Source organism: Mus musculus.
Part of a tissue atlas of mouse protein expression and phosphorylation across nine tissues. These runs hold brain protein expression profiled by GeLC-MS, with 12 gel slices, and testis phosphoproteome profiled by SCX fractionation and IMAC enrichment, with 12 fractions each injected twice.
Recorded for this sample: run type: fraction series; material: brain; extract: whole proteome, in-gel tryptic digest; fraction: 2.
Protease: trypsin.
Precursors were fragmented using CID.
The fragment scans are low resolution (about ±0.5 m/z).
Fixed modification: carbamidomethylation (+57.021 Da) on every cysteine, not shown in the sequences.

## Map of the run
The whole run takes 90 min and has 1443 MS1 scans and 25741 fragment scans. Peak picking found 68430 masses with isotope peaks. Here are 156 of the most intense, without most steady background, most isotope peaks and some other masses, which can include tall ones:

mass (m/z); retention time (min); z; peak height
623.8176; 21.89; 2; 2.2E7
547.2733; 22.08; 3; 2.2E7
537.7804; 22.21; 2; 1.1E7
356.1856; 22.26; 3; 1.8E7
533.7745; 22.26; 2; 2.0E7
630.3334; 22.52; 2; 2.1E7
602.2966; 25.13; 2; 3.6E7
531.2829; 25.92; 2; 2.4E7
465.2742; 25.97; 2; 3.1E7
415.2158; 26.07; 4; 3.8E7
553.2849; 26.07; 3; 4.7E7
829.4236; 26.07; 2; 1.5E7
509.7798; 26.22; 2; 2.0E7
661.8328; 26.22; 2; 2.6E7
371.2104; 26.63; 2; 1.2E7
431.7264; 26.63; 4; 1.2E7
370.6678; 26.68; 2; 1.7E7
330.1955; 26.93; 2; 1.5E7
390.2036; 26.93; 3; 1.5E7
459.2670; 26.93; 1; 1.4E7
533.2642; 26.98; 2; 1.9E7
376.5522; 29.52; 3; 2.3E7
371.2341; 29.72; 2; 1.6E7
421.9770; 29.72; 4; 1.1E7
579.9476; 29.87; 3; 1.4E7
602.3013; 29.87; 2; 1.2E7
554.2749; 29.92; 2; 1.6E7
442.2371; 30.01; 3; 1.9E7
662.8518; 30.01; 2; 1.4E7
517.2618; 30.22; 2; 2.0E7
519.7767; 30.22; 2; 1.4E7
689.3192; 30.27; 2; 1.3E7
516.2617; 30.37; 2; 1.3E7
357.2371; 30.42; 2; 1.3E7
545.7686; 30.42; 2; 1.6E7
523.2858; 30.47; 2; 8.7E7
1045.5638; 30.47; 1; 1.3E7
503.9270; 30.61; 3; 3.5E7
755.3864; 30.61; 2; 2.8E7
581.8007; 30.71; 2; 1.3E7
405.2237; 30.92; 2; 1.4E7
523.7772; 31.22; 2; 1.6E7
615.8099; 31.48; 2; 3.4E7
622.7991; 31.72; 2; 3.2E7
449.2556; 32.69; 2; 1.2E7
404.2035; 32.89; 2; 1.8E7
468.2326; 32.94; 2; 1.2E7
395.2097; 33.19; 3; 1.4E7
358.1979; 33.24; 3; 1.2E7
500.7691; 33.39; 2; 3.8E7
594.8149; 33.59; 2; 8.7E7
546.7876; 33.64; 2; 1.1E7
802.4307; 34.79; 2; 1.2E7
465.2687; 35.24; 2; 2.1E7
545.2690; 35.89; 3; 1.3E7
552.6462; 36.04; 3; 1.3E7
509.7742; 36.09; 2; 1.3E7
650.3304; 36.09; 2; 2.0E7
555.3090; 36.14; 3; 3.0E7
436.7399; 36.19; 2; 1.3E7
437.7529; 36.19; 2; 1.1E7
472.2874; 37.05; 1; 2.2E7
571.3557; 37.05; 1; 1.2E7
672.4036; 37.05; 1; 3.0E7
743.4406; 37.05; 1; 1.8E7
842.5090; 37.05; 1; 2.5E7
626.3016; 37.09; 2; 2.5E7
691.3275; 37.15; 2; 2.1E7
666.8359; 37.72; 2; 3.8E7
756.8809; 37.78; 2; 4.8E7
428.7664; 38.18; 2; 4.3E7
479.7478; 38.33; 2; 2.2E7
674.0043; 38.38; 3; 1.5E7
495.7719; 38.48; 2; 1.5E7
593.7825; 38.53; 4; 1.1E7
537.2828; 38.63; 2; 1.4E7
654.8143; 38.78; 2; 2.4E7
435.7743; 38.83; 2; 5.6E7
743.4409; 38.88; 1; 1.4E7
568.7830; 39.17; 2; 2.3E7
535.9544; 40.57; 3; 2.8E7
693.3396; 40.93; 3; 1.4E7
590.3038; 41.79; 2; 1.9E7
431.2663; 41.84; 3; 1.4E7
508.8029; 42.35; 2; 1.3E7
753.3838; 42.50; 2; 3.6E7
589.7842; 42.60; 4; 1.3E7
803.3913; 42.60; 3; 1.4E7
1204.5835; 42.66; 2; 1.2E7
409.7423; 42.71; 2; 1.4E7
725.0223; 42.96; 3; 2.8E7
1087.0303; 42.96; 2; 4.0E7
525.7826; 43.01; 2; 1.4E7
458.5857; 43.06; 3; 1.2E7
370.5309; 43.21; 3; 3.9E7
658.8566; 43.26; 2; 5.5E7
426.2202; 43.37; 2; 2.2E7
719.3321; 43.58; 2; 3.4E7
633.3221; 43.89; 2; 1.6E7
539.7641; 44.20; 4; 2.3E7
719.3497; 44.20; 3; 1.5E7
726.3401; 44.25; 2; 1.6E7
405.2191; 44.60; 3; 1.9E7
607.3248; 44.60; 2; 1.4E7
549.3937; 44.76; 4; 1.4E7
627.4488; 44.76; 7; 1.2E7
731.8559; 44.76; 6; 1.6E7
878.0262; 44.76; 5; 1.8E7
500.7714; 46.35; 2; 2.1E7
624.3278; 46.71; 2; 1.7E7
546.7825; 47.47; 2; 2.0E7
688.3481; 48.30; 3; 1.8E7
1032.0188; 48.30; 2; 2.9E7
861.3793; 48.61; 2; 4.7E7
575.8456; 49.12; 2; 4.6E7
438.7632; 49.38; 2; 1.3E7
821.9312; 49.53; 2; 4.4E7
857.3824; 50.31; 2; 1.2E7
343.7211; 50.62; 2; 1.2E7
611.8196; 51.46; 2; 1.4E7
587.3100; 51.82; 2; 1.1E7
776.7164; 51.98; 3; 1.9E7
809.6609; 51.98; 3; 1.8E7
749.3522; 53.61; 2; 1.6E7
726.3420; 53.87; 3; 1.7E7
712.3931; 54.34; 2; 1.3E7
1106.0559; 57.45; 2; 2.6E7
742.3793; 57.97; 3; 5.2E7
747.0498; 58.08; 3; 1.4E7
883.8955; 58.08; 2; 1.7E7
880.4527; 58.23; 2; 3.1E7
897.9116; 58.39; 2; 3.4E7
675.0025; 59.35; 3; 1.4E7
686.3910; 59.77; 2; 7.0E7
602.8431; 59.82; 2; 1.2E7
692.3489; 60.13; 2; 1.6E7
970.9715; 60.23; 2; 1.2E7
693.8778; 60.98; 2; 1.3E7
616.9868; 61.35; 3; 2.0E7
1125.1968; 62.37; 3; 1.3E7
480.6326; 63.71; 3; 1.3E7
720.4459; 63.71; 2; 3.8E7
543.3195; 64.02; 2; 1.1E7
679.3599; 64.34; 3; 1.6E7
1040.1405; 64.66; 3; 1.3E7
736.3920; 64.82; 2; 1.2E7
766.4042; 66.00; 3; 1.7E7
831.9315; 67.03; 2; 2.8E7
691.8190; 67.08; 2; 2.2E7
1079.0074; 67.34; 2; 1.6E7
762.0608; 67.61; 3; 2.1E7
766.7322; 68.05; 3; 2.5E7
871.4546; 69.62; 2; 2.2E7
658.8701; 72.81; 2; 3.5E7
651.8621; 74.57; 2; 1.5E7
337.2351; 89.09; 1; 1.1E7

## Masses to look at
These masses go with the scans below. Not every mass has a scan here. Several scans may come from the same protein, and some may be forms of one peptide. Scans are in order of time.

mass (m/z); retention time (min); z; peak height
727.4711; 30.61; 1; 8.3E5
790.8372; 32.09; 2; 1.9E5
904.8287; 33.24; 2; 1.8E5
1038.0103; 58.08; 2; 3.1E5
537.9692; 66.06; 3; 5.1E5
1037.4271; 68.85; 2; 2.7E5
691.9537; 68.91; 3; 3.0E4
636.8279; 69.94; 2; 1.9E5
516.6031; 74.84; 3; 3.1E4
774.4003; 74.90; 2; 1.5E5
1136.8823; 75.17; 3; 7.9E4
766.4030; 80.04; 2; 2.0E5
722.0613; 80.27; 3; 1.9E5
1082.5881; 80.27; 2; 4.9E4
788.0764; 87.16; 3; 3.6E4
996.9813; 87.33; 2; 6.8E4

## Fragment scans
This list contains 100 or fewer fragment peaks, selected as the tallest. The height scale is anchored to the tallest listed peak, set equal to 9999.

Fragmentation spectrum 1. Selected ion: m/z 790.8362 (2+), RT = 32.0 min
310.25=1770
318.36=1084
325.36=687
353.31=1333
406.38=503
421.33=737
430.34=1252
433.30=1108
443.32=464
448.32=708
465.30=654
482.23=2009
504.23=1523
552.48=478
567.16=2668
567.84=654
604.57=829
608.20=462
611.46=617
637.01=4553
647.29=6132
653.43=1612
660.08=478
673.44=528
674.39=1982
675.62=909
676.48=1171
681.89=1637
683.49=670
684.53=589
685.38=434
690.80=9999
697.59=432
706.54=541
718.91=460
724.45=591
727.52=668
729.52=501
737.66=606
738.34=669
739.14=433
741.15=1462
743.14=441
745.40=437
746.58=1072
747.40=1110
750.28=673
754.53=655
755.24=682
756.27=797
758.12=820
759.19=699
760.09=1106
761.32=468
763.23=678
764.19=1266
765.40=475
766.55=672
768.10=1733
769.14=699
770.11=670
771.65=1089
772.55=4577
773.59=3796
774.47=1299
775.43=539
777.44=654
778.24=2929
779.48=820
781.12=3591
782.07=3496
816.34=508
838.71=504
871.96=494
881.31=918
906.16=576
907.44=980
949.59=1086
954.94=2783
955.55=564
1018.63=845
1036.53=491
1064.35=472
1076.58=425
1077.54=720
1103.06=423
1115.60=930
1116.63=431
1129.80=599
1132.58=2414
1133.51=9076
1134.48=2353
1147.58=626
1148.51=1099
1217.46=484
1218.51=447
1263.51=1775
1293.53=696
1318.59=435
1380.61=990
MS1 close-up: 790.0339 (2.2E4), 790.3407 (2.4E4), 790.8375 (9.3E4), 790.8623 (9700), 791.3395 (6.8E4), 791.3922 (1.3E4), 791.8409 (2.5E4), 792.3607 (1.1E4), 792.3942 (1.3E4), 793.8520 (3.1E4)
Best candidate: SISCPSCN(+0.98)GLADGNK (prob. 98%)
From: Teneurin-4 (Tenm4, Q3UHK6)
Assignments: 318.36 y3, 433.30 y4, 504.23 y5, 674.39 y7, 949.59 y9, 1036.53 y10, 1133.51 y11, 567.16 y11(2+), 1293.53 y12, 647.29 y12(2+), 1380.61 y13, 690.80 y13(2+), 747.40 y14(2+), 448.32 b4, 907.44 b8, 1077.54 b10, 1148.51 b11, 1263.51 b12, 430.34 b4-H2O, 1134.48 y11+i

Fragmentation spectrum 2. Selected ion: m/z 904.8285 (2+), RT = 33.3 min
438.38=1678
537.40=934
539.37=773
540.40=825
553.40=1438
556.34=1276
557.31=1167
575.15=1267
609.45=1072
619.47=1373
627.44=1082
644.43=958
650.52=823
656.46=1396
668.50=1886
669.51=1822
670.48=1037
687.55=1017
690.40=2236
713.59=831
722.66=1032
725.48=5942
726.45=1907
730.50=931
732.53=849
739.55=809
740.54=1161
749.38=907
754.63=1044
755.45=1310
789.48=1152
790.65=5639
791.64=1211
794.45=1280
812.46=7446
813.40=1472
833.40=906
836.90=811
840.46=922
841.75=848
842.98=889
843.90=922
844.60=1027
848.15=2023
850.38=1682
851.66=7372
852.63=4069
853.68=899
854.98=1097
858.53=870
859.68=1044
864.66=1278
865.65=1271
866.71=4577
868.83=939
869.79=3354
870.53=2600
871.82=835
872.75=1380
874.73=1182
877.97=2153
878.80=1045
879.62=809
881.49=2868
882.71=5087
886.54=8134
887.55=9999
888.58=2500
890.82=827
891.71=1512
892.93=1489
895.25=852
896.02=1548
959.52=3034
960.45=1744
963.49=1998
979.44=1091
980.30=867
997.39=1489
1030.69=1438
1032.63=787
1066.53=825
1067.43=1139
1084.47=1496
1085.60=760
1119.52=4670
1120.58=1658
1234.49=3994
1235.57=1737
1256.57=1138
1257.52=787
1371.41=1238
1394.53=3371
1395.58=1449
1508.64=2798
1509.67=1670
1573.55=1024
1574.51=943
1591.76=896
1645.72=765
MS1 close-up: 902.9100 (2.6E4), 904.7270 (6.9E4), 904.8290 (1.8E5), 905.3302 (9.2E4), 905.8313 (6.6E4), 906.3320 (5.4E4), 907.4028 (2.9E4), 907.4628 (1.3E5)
Best candidate: NDANCDCFSGDDGYAK (prob. 99%)
From: Teneurin-4 (Tenm4, Q3UHK6)
Assignments: 438.38 y4, 553.40 y5, 668.50 y6, 725.48 y7, 812.46 y8, 959.52 y9, 1119.52 y10, 1234.49 y11, 1394.53 y12, 1508.64 y13, 790.65 y14(2+), 848.15 y15(2+), 575.15 b5, 690.40 b6, 850.38 b7, 997.39 b8, 1084.47 b9, 1256.57 b11, 1371.41 b12, 1591.76 b14, 794.45 y8-H2O, 833.40 b7-NH3, 979.44 b8-H2O, 1066.53 b9-H2O, 1067.43 b9-NH3, 1573.55 b14-H2O, 1645.72 b15-NH3, 896.02 precursor-H2O(2+), 726.45 y7+i, 813.40 y8+i, 960.45 y9+i, 980.30 b8-H2O+i, 1085.60 b9+i, 1120.58 y10+i, 1235.57 y11+i, 1257.52 b11+i, 1395.58 y12+i, 1509.67 y13+i, 1574.51 b14-H2O+i

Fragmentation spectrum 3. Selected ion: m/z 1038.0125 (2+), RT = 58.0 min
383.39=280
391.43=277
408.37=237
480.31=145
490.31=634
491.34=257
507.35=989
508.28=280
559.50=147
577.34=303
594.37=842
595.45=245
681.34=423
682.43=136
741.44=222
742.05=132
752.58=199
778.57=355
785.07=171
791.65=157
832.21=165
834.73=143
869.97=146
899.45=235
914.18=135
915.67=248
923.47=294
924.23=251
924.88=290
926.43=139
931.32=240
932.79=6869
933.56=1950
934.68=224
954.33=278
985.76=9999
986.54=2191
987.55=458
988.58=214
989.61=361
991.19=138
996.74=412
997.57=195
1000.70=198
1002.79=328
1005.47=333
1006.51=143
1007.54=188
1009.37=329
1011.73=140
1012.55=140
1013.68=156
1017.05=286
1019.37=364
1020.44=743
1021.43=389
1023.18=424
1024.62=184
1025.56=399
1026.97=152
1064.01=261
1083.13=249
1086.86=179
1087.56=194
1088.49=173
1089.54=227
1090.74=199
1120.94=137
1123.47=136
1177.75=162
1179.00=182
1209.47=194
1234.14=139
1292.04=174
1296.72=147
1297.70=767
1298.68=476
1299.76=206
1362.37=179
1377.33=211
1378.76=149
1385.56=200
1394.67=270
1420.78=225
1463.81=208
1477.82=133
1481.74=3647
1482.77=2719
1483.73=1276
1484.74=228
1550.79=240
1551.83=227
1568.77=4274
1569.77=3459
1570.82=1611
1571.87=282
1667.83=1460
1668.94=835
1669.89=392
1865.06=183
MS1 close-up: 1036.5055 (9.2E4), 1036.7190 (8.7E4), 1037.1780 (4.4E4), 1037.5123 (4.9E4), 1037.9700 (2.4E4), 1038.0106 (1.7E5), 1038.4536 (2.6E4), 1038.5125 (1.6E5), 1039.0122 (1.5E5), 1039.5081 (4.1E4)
Best candidate: PNPVVSPSPLTSFASSCAEK (prob. 99%)
From: Teneurin-4 (Tenm4, Q3UHK6)
Assignments: 681.34 y6, 899.45 y8, 1297.70 y12, 1481.74 y14, 741.44 y14(2+), 1568.77 y15, 1667.83 y16, 932.79 y18(2+), 989.61 y19(2+), 408.37 b4, 778.57 b8, 988.58 b10, 1089.54 b11, 1394.67 b14, 507.35 b5 or y4, 594.37 b6 or y5, 682.43 y6+i, 1298.68 y12+i, 1482.77 y14+i, 1569.77 y15+i, 1668.94 y16+i

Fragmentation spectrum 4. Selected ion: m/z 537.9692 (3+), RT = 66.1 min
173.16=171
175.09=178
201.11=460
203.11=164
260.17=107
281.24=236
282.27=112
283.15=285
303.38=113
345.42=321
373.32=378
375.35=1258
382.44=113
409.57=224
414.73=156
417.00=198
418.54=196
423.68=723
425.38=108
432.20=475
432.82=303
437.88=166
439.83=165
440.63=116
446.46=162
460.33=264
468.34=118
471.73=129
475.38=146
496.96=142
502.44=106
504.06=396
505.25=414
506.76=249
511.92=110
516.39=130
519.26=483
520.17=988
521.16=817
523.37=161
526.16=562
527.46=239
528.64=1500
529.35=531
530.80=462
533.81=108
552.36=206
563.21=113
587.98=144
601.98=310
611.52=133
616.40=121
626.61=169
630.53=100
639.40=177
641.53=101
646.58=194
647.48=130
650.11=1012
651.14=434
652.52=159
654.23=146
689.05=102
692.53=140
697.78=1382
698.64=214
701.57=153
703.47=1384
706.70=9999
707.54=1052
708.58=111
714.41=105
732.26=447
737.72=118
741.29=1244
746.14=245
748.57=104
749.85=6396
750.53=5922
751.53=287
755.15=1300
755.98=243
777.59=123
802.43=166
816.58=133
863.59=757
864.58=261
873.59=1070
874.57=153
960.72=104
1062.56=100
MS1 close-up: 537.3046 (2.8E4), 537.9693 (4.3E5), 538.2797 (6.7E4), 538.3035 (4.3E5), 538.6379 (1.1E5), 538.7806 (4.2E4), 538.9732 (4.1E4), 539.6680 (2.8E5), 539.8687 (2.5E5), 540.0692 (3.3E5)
Best candidate: ISLTHPTIPFNLMK (prob. 99%)
From: Teneurin-4 (Tenm4, Q3UHK6)
Assignments: 505.25 y4, 375.35 y6(2+), 530.80 y9(2+), 650.11 y11(2+), 706.70 y12(2+), 749.85 y13(2+), 201.11 b2, 552.36 b5, 863.59 b8, 373.32 y3-H2O, 697.78 y12-H2O(2+) or y12-NH3(2+), 741.29 y13-H2O(2+) or y13-NH3(2+), 864.58 b8+i

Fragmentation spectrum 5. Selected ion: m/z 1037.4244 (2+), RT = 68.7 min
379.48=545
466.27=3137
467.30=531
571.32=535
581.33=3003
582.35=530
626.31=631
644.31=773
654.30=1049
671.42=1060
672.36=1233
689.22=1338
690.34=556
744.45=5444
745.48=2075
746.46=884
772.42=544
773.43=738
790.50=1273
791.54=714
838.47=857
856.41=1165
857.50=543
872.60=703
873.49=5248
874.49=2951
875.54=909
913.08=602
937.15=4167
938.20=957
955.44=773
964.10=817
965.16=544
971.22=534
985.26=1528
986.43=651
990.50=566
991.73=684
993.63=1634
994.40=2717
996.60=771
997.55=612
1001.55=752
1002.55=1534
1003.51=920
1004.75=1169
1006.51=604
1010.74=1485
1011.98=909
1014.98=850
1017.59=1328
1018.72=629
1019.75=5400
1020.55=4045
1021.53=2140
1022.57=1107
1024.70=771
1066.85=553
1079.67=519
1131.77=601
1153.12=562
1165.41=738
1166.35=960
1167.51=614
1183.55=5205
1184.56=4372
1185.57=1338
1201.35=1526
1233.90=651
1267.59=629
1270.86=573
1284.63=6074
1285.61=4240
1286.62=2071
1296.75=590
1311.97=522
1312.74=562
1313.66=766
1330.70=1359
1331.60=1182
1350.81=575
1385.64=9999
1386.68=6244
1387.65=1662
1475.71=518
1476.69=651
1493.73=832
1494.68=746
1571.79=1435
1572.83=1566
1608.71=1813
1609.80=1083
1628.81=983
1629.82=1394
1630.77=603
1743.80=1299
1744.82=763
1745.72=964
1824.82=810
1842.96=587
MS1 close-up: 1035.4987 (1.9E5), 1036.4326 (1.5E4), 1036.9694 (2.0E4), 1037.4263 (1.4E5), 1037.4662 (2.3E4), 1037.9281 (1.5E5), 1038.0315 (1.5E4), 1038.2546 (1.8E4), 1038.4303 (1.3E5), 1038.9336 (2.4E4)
Best candidate: SNEN(+0.98)GWTTFYEYDSFGR (prob. 90%)
From: Teneurin-4 (Tenm4, Q3UHK6)
Assignments: 466.27 y4, 581.33 y5, 744.45 y6, 873.49 y7, 1183.55 y9, 1284.63 y10, 1385.64 y11, 1571.79 y12, 1628.81 y13, 1743.80 y14, 872.60 y14(2+), 937.15 y15(2+), 689.22 b6, 790.50 b7, 1330.70 b11, 1493.73 b12, 1608.71 b13, 856.41 y7-NH3, 1267.59 y10-NH3, 671.42 b6-H2O, 672.36 b6-NH3, 772.42 b7-H2O, 773.43 b7-NH3, 1313.66 b11-NH3, 1475.71 b12-H2O, 1476.69 b12-NH3, 1824.82 b15-H2O, 467.30 y4+i, 582.35 y5+i, 690.34 b6+i, 745.48 y6+i, 791.54 b7+i, 857.50 y7-NH3+i, 874.49 y7+i, 1184.56 y9+i, 1285.61 y10+i, 1331.60 b11+i, 1386.68 y11+i, 1494.68 b12+i, 1572.83 y12+i, 1609.80 b13+i, 1744.82 y14+i

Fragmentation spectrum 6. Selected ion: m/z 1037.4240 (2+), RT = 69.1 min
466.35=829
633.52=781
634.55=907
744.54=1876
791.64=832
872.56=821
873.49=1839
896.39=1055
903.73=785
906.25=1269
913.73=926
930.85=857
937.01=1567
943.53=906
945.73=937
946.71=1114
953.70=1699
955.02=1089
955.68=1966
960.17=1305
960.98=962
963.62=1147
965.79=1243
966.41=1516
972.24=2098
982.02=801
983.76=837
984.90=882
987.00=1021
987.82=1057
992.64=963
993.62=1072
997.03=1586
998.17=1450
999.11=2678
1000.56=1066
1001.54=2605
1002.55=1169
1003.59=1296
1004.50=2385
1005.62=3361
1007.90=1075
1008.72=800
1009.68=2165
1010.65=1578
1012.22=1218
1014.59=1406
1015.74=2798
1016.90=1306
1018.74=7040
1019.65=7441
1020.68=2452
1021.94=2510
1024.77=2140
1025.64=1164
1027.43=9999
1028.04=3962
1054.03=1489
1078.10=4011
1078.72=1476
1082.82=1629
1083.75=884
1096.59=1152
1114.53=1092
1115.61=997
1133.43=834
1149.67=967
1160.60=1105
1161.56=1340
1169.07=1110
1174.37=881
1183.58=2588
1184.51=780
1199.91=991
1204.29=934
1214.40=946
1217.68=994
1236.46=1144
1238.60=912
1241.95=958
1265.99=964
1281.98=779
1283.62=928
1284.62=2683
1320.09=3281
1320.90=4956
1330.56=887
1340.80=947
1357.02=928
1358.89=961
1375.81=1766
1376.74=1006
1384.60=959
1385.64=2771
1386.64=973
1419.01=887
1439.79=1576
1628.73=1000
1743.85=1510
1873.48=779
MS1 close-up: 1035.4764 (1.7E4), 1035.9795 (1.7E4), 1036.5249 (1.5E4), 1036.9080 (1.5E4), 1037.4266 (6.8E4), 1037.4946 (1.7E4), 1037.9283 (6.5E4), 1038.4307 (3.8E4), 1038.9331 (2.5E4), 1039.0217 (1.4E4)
Same precursor as scan 5 and at about the same time. The peaks in common include that scan's y7, y9, y10, y11, y13, y14, y14(2+) and y15(2+).
Best candidate: SNEN(+0.98)GWTTFYEYDSFGR (prob. 95%)
From: Teneurin-4 (Tenm4, Q3UHK6)
Assignments: 466.35 y4, 873.49 y7, 1183.58 y9, 1284.62 y10, 1385.64 y11, 1628.73 y13, 1743.85 y14, 872.56 y14(2+), 937.01 y15(2+), 1330.56 b11, 1028.04 precursor-H2O(2+), 1386.64 y11+i

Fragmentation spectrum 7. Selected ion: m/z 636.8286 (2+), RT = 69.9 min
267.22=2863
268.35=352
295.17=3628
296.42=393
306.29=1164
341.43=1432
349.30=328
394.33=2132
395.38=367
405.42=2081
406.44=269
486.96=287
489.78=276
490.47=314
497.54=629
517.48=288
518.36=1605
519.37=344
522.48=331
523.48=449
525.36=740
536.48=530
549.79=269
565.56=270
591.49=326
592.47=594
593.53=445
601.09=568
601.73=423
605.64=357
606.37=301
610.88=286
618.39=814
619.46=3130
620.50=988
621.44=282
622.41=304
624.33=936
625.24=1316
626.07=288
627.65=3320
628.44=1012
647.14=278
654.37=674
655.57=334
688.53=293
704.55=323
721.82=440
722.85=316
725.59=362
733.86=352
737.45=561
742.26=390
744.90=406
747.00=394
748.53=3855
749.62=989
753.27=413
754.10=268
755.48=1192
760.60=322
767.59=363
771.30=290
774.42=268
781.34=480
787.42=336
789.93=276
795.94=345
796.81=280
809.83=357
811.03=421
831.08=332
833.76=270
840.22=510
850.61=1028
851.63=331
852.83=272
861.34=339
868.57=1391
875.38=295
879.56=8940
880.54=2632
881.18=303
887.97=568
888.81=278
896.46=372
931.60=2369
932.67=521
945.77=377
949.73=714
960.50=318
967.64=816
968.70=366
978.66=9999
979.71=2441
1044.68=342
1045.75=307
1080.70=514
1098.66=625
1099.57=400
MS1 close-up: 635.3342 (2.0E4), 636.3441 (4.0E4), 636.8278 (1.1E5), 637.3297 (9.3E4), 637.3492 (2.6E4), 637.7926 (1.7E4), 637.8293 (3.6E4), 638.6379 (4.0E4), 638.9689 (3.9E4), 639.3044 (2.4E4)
Best candidate: FFVMETIVMR (prob. 99%)
From: Teneurin-4 (Tenm4, Q3UHK6)
Assignments: 306.29 y2, 405.42 y3, 518.36 y4, 619.46 y5, 748.53 y6, 879.56 y7, 978.66 y8, 295.17 b2, 394.33 b3, 525.36 b4, 654.37 b5, 755.48 b6, 868.57 b7, 967.64 b8, 1098.66 b9, 737.45 b6-H2O, 850.61 b7-H2O, 1080.70 b9-H2O, 267.22 a2, 627.65 precursor-H2O(2+), 395.38 b3+i, 406.44 y3+i, 519.37 y4+i, 620.50 y5+i, 655.57 b5+i, 749.62 y6+i, 851.63 b7-H2O+i, 880.54 y7+i, 968.70 b8+i, 979.71 y8+i, 1099.57 b9+i

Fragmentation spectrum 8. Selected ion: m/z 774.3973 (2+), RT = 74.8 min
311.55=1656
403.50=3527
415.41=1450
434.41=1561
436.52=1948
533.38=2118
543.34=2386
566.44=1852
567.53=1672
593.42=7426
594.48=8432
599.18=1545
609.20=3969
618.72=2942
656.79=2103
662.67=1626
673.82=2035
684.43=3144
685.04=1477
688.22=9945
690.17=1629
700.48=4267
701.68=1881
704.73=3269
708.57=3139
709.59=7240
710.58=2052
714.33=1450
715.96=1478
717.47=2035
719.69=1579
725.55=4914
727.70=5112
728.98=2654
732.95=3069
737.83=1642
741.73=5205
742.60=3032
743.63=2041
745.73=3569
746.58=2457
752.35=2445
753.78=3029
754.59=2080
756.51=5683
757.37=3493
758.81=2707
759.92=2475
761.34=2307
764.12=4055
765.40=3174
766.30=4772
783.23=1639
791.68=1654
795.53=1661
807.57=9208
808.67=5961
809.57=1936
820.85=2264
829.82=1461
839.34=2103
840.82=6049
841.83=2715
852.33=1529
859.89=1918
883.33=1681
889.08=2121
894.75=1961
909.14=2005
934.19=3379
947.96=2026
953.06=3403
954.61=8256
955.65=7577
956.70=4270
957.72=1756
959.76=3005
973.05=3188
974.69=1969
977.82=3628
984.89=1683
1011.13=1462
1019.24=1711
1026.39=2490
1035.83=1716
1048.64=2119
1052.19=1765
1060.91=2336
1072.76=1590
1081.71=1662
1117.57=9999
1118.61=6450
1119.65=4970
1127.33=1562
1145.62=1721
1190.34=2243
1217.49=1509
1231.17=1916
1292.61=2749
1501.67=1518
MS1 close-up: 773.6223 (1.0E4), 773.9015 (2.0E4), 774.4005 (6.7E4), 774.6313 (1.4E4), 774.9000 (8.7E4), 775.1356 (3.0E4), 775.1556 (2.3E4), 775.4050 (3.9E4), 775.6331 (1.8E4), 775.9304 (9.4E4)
Best candidate: FGLIYFVDGTM(+15.99)IR (prob. 99%)
From: Teneurin-4 (Tenm4, Q3UHK6)
Assignments: 593.42 y5, 708.57 y6, 807.57 y7, 954.61 y8, 1117.57 y9, 594.48 b5, 566.44 a5, 765.40 precursor-H2O(2+), 808.67 y7+i, 1118.61 y9+i

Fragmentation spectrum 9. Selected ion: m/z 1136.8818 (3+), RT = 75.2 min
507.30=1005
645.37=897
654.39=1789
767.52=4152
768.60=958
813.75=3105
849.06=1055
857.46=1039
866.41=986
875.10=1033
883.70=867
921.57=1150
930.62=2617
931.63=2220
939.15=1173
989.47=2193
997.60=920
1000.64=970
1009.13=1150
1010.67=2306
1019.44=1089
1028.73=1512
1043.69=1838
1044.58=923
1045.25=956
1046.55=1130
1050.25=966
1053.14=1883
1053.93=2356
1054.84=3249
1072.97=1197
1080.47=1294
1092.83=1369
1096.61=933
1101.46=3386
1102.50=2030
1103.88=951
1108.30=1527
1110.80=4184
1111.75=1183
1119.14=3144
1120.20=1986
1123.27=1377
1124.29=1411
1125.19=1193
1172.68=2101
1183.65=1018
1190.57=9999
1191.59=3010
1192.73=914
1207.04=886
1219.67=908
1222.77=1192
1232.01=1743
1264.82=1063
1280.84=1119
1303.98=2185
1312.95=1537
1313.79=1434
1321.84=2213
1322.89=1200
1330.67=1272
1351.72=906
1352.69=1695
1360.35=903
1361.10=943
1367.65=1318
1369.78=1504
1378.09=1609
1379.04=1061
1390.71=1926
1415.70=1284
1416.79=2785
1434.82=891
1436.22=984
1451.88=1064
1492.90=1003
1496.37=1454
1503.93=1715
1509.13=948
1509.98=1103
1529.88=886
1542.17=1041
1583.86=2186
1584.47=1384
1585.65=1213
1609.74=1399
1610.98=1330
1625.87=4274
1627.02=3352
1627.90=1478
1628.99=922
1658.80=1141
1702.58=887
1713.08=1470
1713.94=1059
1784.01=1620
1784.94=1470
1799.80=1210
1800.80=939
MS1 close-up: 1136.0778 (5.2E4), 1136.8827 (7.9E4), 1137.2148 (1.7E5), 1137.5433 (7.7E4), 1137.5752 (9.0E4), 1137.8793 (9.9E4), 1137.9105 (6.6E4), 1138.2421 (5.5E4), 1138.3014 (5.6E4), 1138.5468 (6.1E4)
Best candidate: NKPFLNTQNM(+15.99)YELSSPIDQELYLFDTSGK (prob. 99%)
From: Teneurin-4 (Tenm4, Q3UHK6)
Assignments: 507.30 y5, 654.39 y6, 767.52 y7, 930.62 y8, 1043.69 y9, 1172.68 y10, 1415.70 y12, 1625.87 y14, 813.75 y14(2+), 1583.86 y27(2+), 1367.65 b11, 849.06 b14(2+), 1784.01 b15, 997.60 b17(2+), 1054.84 b18(2+), 1119.14 b19(2+), 1183.65 b20(2+), 1321.84 b22(2+), 1451.88 b24(2+), 883.70 b15-H2O(2+), 768.60 y7+i, 1044.58 y9+i, 1627.02 y14+i, 1784.94 b15+i

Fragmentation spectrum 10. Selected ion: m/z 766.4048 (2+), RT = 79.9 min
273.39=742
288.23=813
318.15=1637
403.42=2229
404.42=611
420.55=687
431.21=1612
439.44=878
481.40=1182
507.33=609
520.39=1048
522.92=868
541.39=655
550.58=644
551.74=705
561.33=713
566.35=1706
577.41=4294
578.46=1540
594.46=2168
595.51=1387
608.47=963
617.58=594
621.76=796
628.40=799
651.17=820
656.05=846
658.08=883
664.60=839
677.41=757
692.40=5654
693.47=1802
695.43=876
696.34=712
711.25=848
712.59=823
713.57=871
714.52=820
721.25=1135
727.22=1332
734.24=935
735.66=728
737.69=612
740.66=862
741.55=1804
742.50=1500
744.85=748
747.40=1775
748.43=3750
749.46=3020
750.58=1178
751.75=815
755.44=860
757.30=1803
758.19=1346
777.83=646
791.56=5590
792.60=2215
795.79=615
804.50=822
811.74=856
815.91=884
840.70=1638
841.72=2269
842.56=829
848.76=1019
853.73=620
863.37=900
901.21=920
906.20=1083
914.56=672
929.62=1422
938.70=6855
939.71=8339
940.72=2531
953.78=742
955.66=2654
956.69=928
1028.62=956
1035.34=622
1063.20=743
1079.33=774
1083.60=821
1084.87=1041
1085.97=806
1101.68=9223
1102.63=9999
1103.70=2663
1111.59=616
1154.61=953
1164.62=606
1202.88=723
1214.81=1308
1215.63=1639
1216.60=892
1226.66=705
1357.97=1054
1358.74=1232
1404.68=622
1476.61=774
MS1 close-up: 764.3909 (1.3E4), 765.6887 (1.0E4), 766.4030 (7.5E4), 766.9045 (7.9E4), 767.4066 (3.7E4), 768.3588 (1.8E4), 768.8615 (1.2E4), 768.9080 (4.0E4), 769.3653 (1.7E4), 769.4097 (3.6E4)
Against scan 8, this peptide measures about 15.98 Da lighter. The peaks in common include that scan's b5. Shifted by that mass: scan 8's y5 to 577.41, y6 to 692.40, y7 to 791.56, y8 to 938.70, y9 to 1101.68.
Best candidate: FGLIYFVDGTMIR (prob. 99%)
From: Teneurin-4 (Tenm4, Q3UHK6)
Assignments: 288.23 y2, 520.39 y4, 577.41 y5, 692.40 y6, 791.56 y7, 938.70 y8, 1101.68 y9, 1214.81 y10, 664.60 y11(2+), 594.46 b5, 741.55 b6, 840.70 b7, 955.66 b8, 1226.66 b11-H2O, 403.42 a4, 713.57 a6, 578.46 y5+i, 693.47 y6+i, 792.60 y7+i, 956.69 b8+i

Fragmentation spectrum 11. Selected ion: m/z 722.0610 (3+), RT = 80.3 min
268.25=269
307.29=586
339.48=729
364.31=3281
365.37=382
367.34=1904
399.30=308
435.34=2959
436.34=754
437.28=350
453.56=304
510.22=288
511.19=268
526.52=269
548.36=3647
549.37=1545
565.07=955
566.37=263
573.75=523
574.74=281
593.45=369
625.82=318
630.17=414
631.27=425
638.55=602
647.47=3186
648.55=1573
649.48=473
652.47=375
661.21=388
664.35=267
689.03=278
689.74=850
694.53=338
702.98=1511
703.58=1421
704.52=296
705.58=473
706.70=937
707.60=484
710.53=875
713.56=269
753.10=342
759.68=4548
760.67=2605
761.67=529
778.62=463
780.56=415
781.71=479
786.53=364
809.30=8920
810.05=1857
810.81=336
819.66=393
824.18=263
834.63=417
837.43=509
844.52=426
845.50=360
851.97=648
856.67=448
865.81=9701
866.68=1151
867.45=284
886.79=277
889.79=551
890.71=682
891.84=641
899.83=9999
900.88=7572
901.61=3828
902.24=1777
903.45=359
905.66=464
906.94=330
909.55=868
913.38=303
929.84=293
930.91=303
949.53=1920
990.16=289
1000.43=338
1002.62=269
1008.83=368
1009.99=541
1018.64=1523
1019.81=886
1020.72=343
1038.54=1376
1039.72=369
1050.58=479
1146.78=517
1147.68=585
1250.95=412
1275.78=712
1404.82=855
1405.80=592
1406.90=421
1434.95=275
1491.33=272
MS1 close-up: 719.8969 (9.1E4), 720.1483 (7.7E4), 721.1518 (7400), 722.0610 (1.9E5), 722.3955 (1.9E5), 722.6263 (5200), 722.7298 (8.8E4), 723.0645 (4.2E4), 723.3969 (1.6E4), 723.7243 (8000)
Best candidate: GPIVPEIQALQEEIVIAGCK (prob. 99%)
From: Teneurin-4 (Tenm4, Q3UHK6)
Assignments: 307.29 y2, 364.31 y3, 435.34 y4, 548.36 y5, 647.47 y6, 1018.64 y9, 786.53 y14(2+), 899.83 y16(2+), 268.25 b3, 367.34 b4, 593.45 b6, 706.70 b7, 834.63 b8, 905.66 b9, 1275.78 b12, 638.55 b12(2+), 1404.82 b13, 702.98 b13(2+), 759.68 b14(2+), 809.30 b15(2+), 865.81 b16(2+), 565.07 b11-H2O(2+) or y10-H2O(2+), 365.37 y3+i, 436.34 y4+i, 549.37 y5+i, 648.55 y6+i, 707.60 b7+i, 1019.81 y9+i, 1405.80 b13+i

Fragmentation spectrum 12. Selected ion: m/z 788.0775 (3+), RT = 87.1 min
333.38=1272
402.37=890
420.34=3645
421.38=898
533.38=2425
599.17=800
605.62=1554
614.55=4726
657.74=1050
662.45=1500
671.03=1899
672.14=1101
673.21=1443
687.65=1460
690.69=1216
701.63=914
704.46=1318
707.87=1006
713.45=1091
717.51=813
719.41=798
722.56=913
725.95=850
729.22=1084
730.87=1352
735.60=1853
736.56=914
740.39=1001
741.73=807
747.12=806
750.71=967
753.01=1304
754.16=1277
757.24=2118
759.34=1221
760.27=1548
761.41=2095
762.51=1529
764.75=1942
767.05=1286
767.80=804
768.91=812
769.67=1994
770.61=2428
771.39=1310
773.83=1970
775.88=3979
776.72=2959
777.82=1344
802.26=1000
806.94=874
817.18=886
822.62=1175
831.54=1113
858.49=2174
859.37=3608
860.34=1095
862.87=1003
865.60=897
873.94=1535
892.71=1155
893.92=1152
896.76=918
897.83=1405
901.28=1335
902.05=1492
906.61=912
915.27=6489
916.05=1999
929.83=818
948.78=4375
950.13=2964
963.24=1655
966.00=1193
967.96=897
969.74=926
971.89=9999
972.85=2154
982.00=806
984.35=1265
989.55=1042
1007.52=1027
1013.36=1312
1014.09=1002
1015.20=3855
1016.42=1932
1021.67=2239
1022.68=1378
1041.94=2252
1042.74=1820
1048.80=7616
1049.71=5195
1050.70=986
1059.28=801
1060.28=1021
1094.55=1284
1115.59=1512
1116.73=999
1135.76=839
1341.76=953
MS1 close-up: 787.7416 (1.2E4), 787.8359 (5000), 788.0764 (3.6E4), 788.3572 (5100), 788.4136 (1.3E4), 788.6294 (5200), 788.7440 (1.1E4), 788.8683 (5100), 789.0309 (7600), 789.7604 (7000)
Best candidate: QPFLGTLQDNLIEMDILSASR as its M+1 isotope (prob. 70%) or QPFLGTLQDN(+0.98)LIEMDILSASR (prob. 10%) or anything else (prob. 20%)
The 1 Da shift has two readings: isotope or deamidation.
From: Teneurin-4 (Tenm4, Q3UHK6), if the peptide is right
Assignments, taking the likeliest candidate: 333.38 y3, 420.34 y4, 533.38 y5, 761.41 y7, 892.71 y8, 1021.67 y9, 859.37 y15(2+), 614.55 b11(2+), 671.03 b12(2+), 735.60 b13(2+), 858.49 b15(2+), 915.27 b16(2+), 971.89 b17(2+), 1015.20 b18(2+), 421.38 y4+i, 1022.68 y9+i

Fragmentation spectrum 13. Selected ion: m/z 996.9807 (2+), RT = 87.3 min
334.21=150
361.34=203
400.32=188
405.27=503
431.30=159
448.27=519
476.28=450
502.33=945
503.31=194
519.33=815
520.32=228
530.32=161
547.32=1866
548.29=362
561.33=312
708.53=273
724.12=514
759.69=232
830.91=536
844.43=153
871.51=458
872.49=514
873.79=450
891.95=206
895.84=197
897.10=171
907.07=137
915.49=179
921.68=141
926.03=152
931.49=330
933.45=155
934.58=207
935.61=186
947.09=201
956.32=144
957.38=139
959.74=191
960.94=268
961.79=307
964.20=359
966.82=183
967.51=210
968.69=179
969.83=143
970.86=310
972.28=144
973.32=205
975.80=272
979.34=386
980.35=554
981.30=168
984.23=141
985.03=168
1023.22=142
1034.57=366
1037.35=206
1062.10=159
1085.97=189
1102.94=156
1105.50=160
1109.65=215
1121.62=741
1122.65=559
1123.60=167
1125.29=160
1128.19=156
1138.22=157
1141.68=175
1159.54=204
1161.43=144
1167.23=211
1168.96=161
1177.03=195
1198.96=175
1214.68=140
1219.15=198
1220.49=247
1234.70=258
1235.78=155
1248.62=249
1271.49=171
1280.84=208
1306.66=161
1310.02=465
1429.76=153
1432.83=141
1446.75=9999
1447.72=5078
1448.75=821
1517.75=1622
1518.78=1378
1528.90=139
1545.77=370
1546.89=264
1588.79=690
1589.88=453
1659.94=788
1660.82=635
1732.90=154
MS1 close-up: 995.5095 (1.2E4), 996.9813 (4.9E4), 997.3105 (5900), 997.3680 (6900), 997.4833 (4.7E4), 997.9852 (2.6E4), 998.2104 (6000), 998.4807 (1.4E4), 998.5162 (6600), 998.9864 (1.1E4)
Best candidate: WFAAAPDLSYYFIWDK (prob. 99%)
From: Teneurin-4 (Tenm4, Q3UHK6)
Assignments: 561.33 y4, 708.53 y5, 871.51 y6, 1034.57 y7, 1121.62 y8, 1234.70 y9, 1446.75 y11, 724.12 y11(2+), 1517.75 y12, 1588.79 y13, 1659.94 y14, 405.27 b3, 476.28 b4, 547.32 b5, 872.49 b8, 1545.77 b13, 519.33 a5, 931.49 a9, 548.29 b5+i, 1235.78 y9+i, 1447.72 y11+i, 1518.78 y12+i, 1546.89 b13+i, 1589.88 y13+i, 1660.82 y14+i

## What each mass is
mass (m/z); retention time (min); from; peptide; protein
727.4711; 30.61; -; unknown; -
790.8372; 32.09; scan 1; SISCPSCN(+0.98)GLADGNK; Tenm4
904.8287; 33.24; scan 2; NDANCDCFSGDDGYAK; Tenm4
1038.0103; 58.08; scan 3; PNPVVSPSPLTSFASSCAEK; Tenm4
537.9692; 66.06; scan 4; ISLTHPTIPFNLMK; Tenm4
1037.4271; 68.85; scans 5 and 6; SNEN(+0.98)GWTTFYEYDSFGR; Tenm4
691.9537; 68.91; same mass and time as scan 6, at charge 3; SNEN(+0.98)GWTTFYEYDSFGR; Tenm4
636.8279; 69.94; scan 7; FFVMETIVMR; Tenm4
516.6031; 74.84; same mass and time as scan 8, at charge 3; FGLIYFVDGTM(+15.99)IR; Tenm4
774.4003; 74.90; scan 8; FGLIYFVDGTM(+15.99)IR; Tenm4
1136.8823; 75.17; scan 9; NKPFLNTQNM(+15.99)YELSSPIDQELYLFDTSGK; Tenm4
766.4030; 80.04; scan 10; FGLIYFVDGTMIR; Tenm4
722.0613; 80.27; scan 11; GPIVPEIQALQEEIVIAGCK; Tenm4
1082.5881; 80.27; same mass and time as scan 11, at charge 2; GPIVPEIQALQEEIVIAGCK; Tenm4
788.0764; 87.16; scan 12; QPFLGTLQDNLIEMDILSASR as its M+1 isotope (uncertain); Tenm4, if the peptide is right
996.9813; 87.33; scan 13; WFAAAPDLSYYFIWDK; Tenm4

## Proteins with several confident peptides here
- Scans 1, 2, 3, 4, 5, 6, 7, 8, 9, 10, 11 and 13: 10 peptides of Teneurin-4 (Tenm4, Q3UHK6). These scans cover residues 995-1004, 1021-1060, 1079-1092, 1107-1122, 1216-1230, 1360-1372, 1519-1534, 1568-1596 and 1688-1704 of its 2771 residues. Scan 12 may belong here too.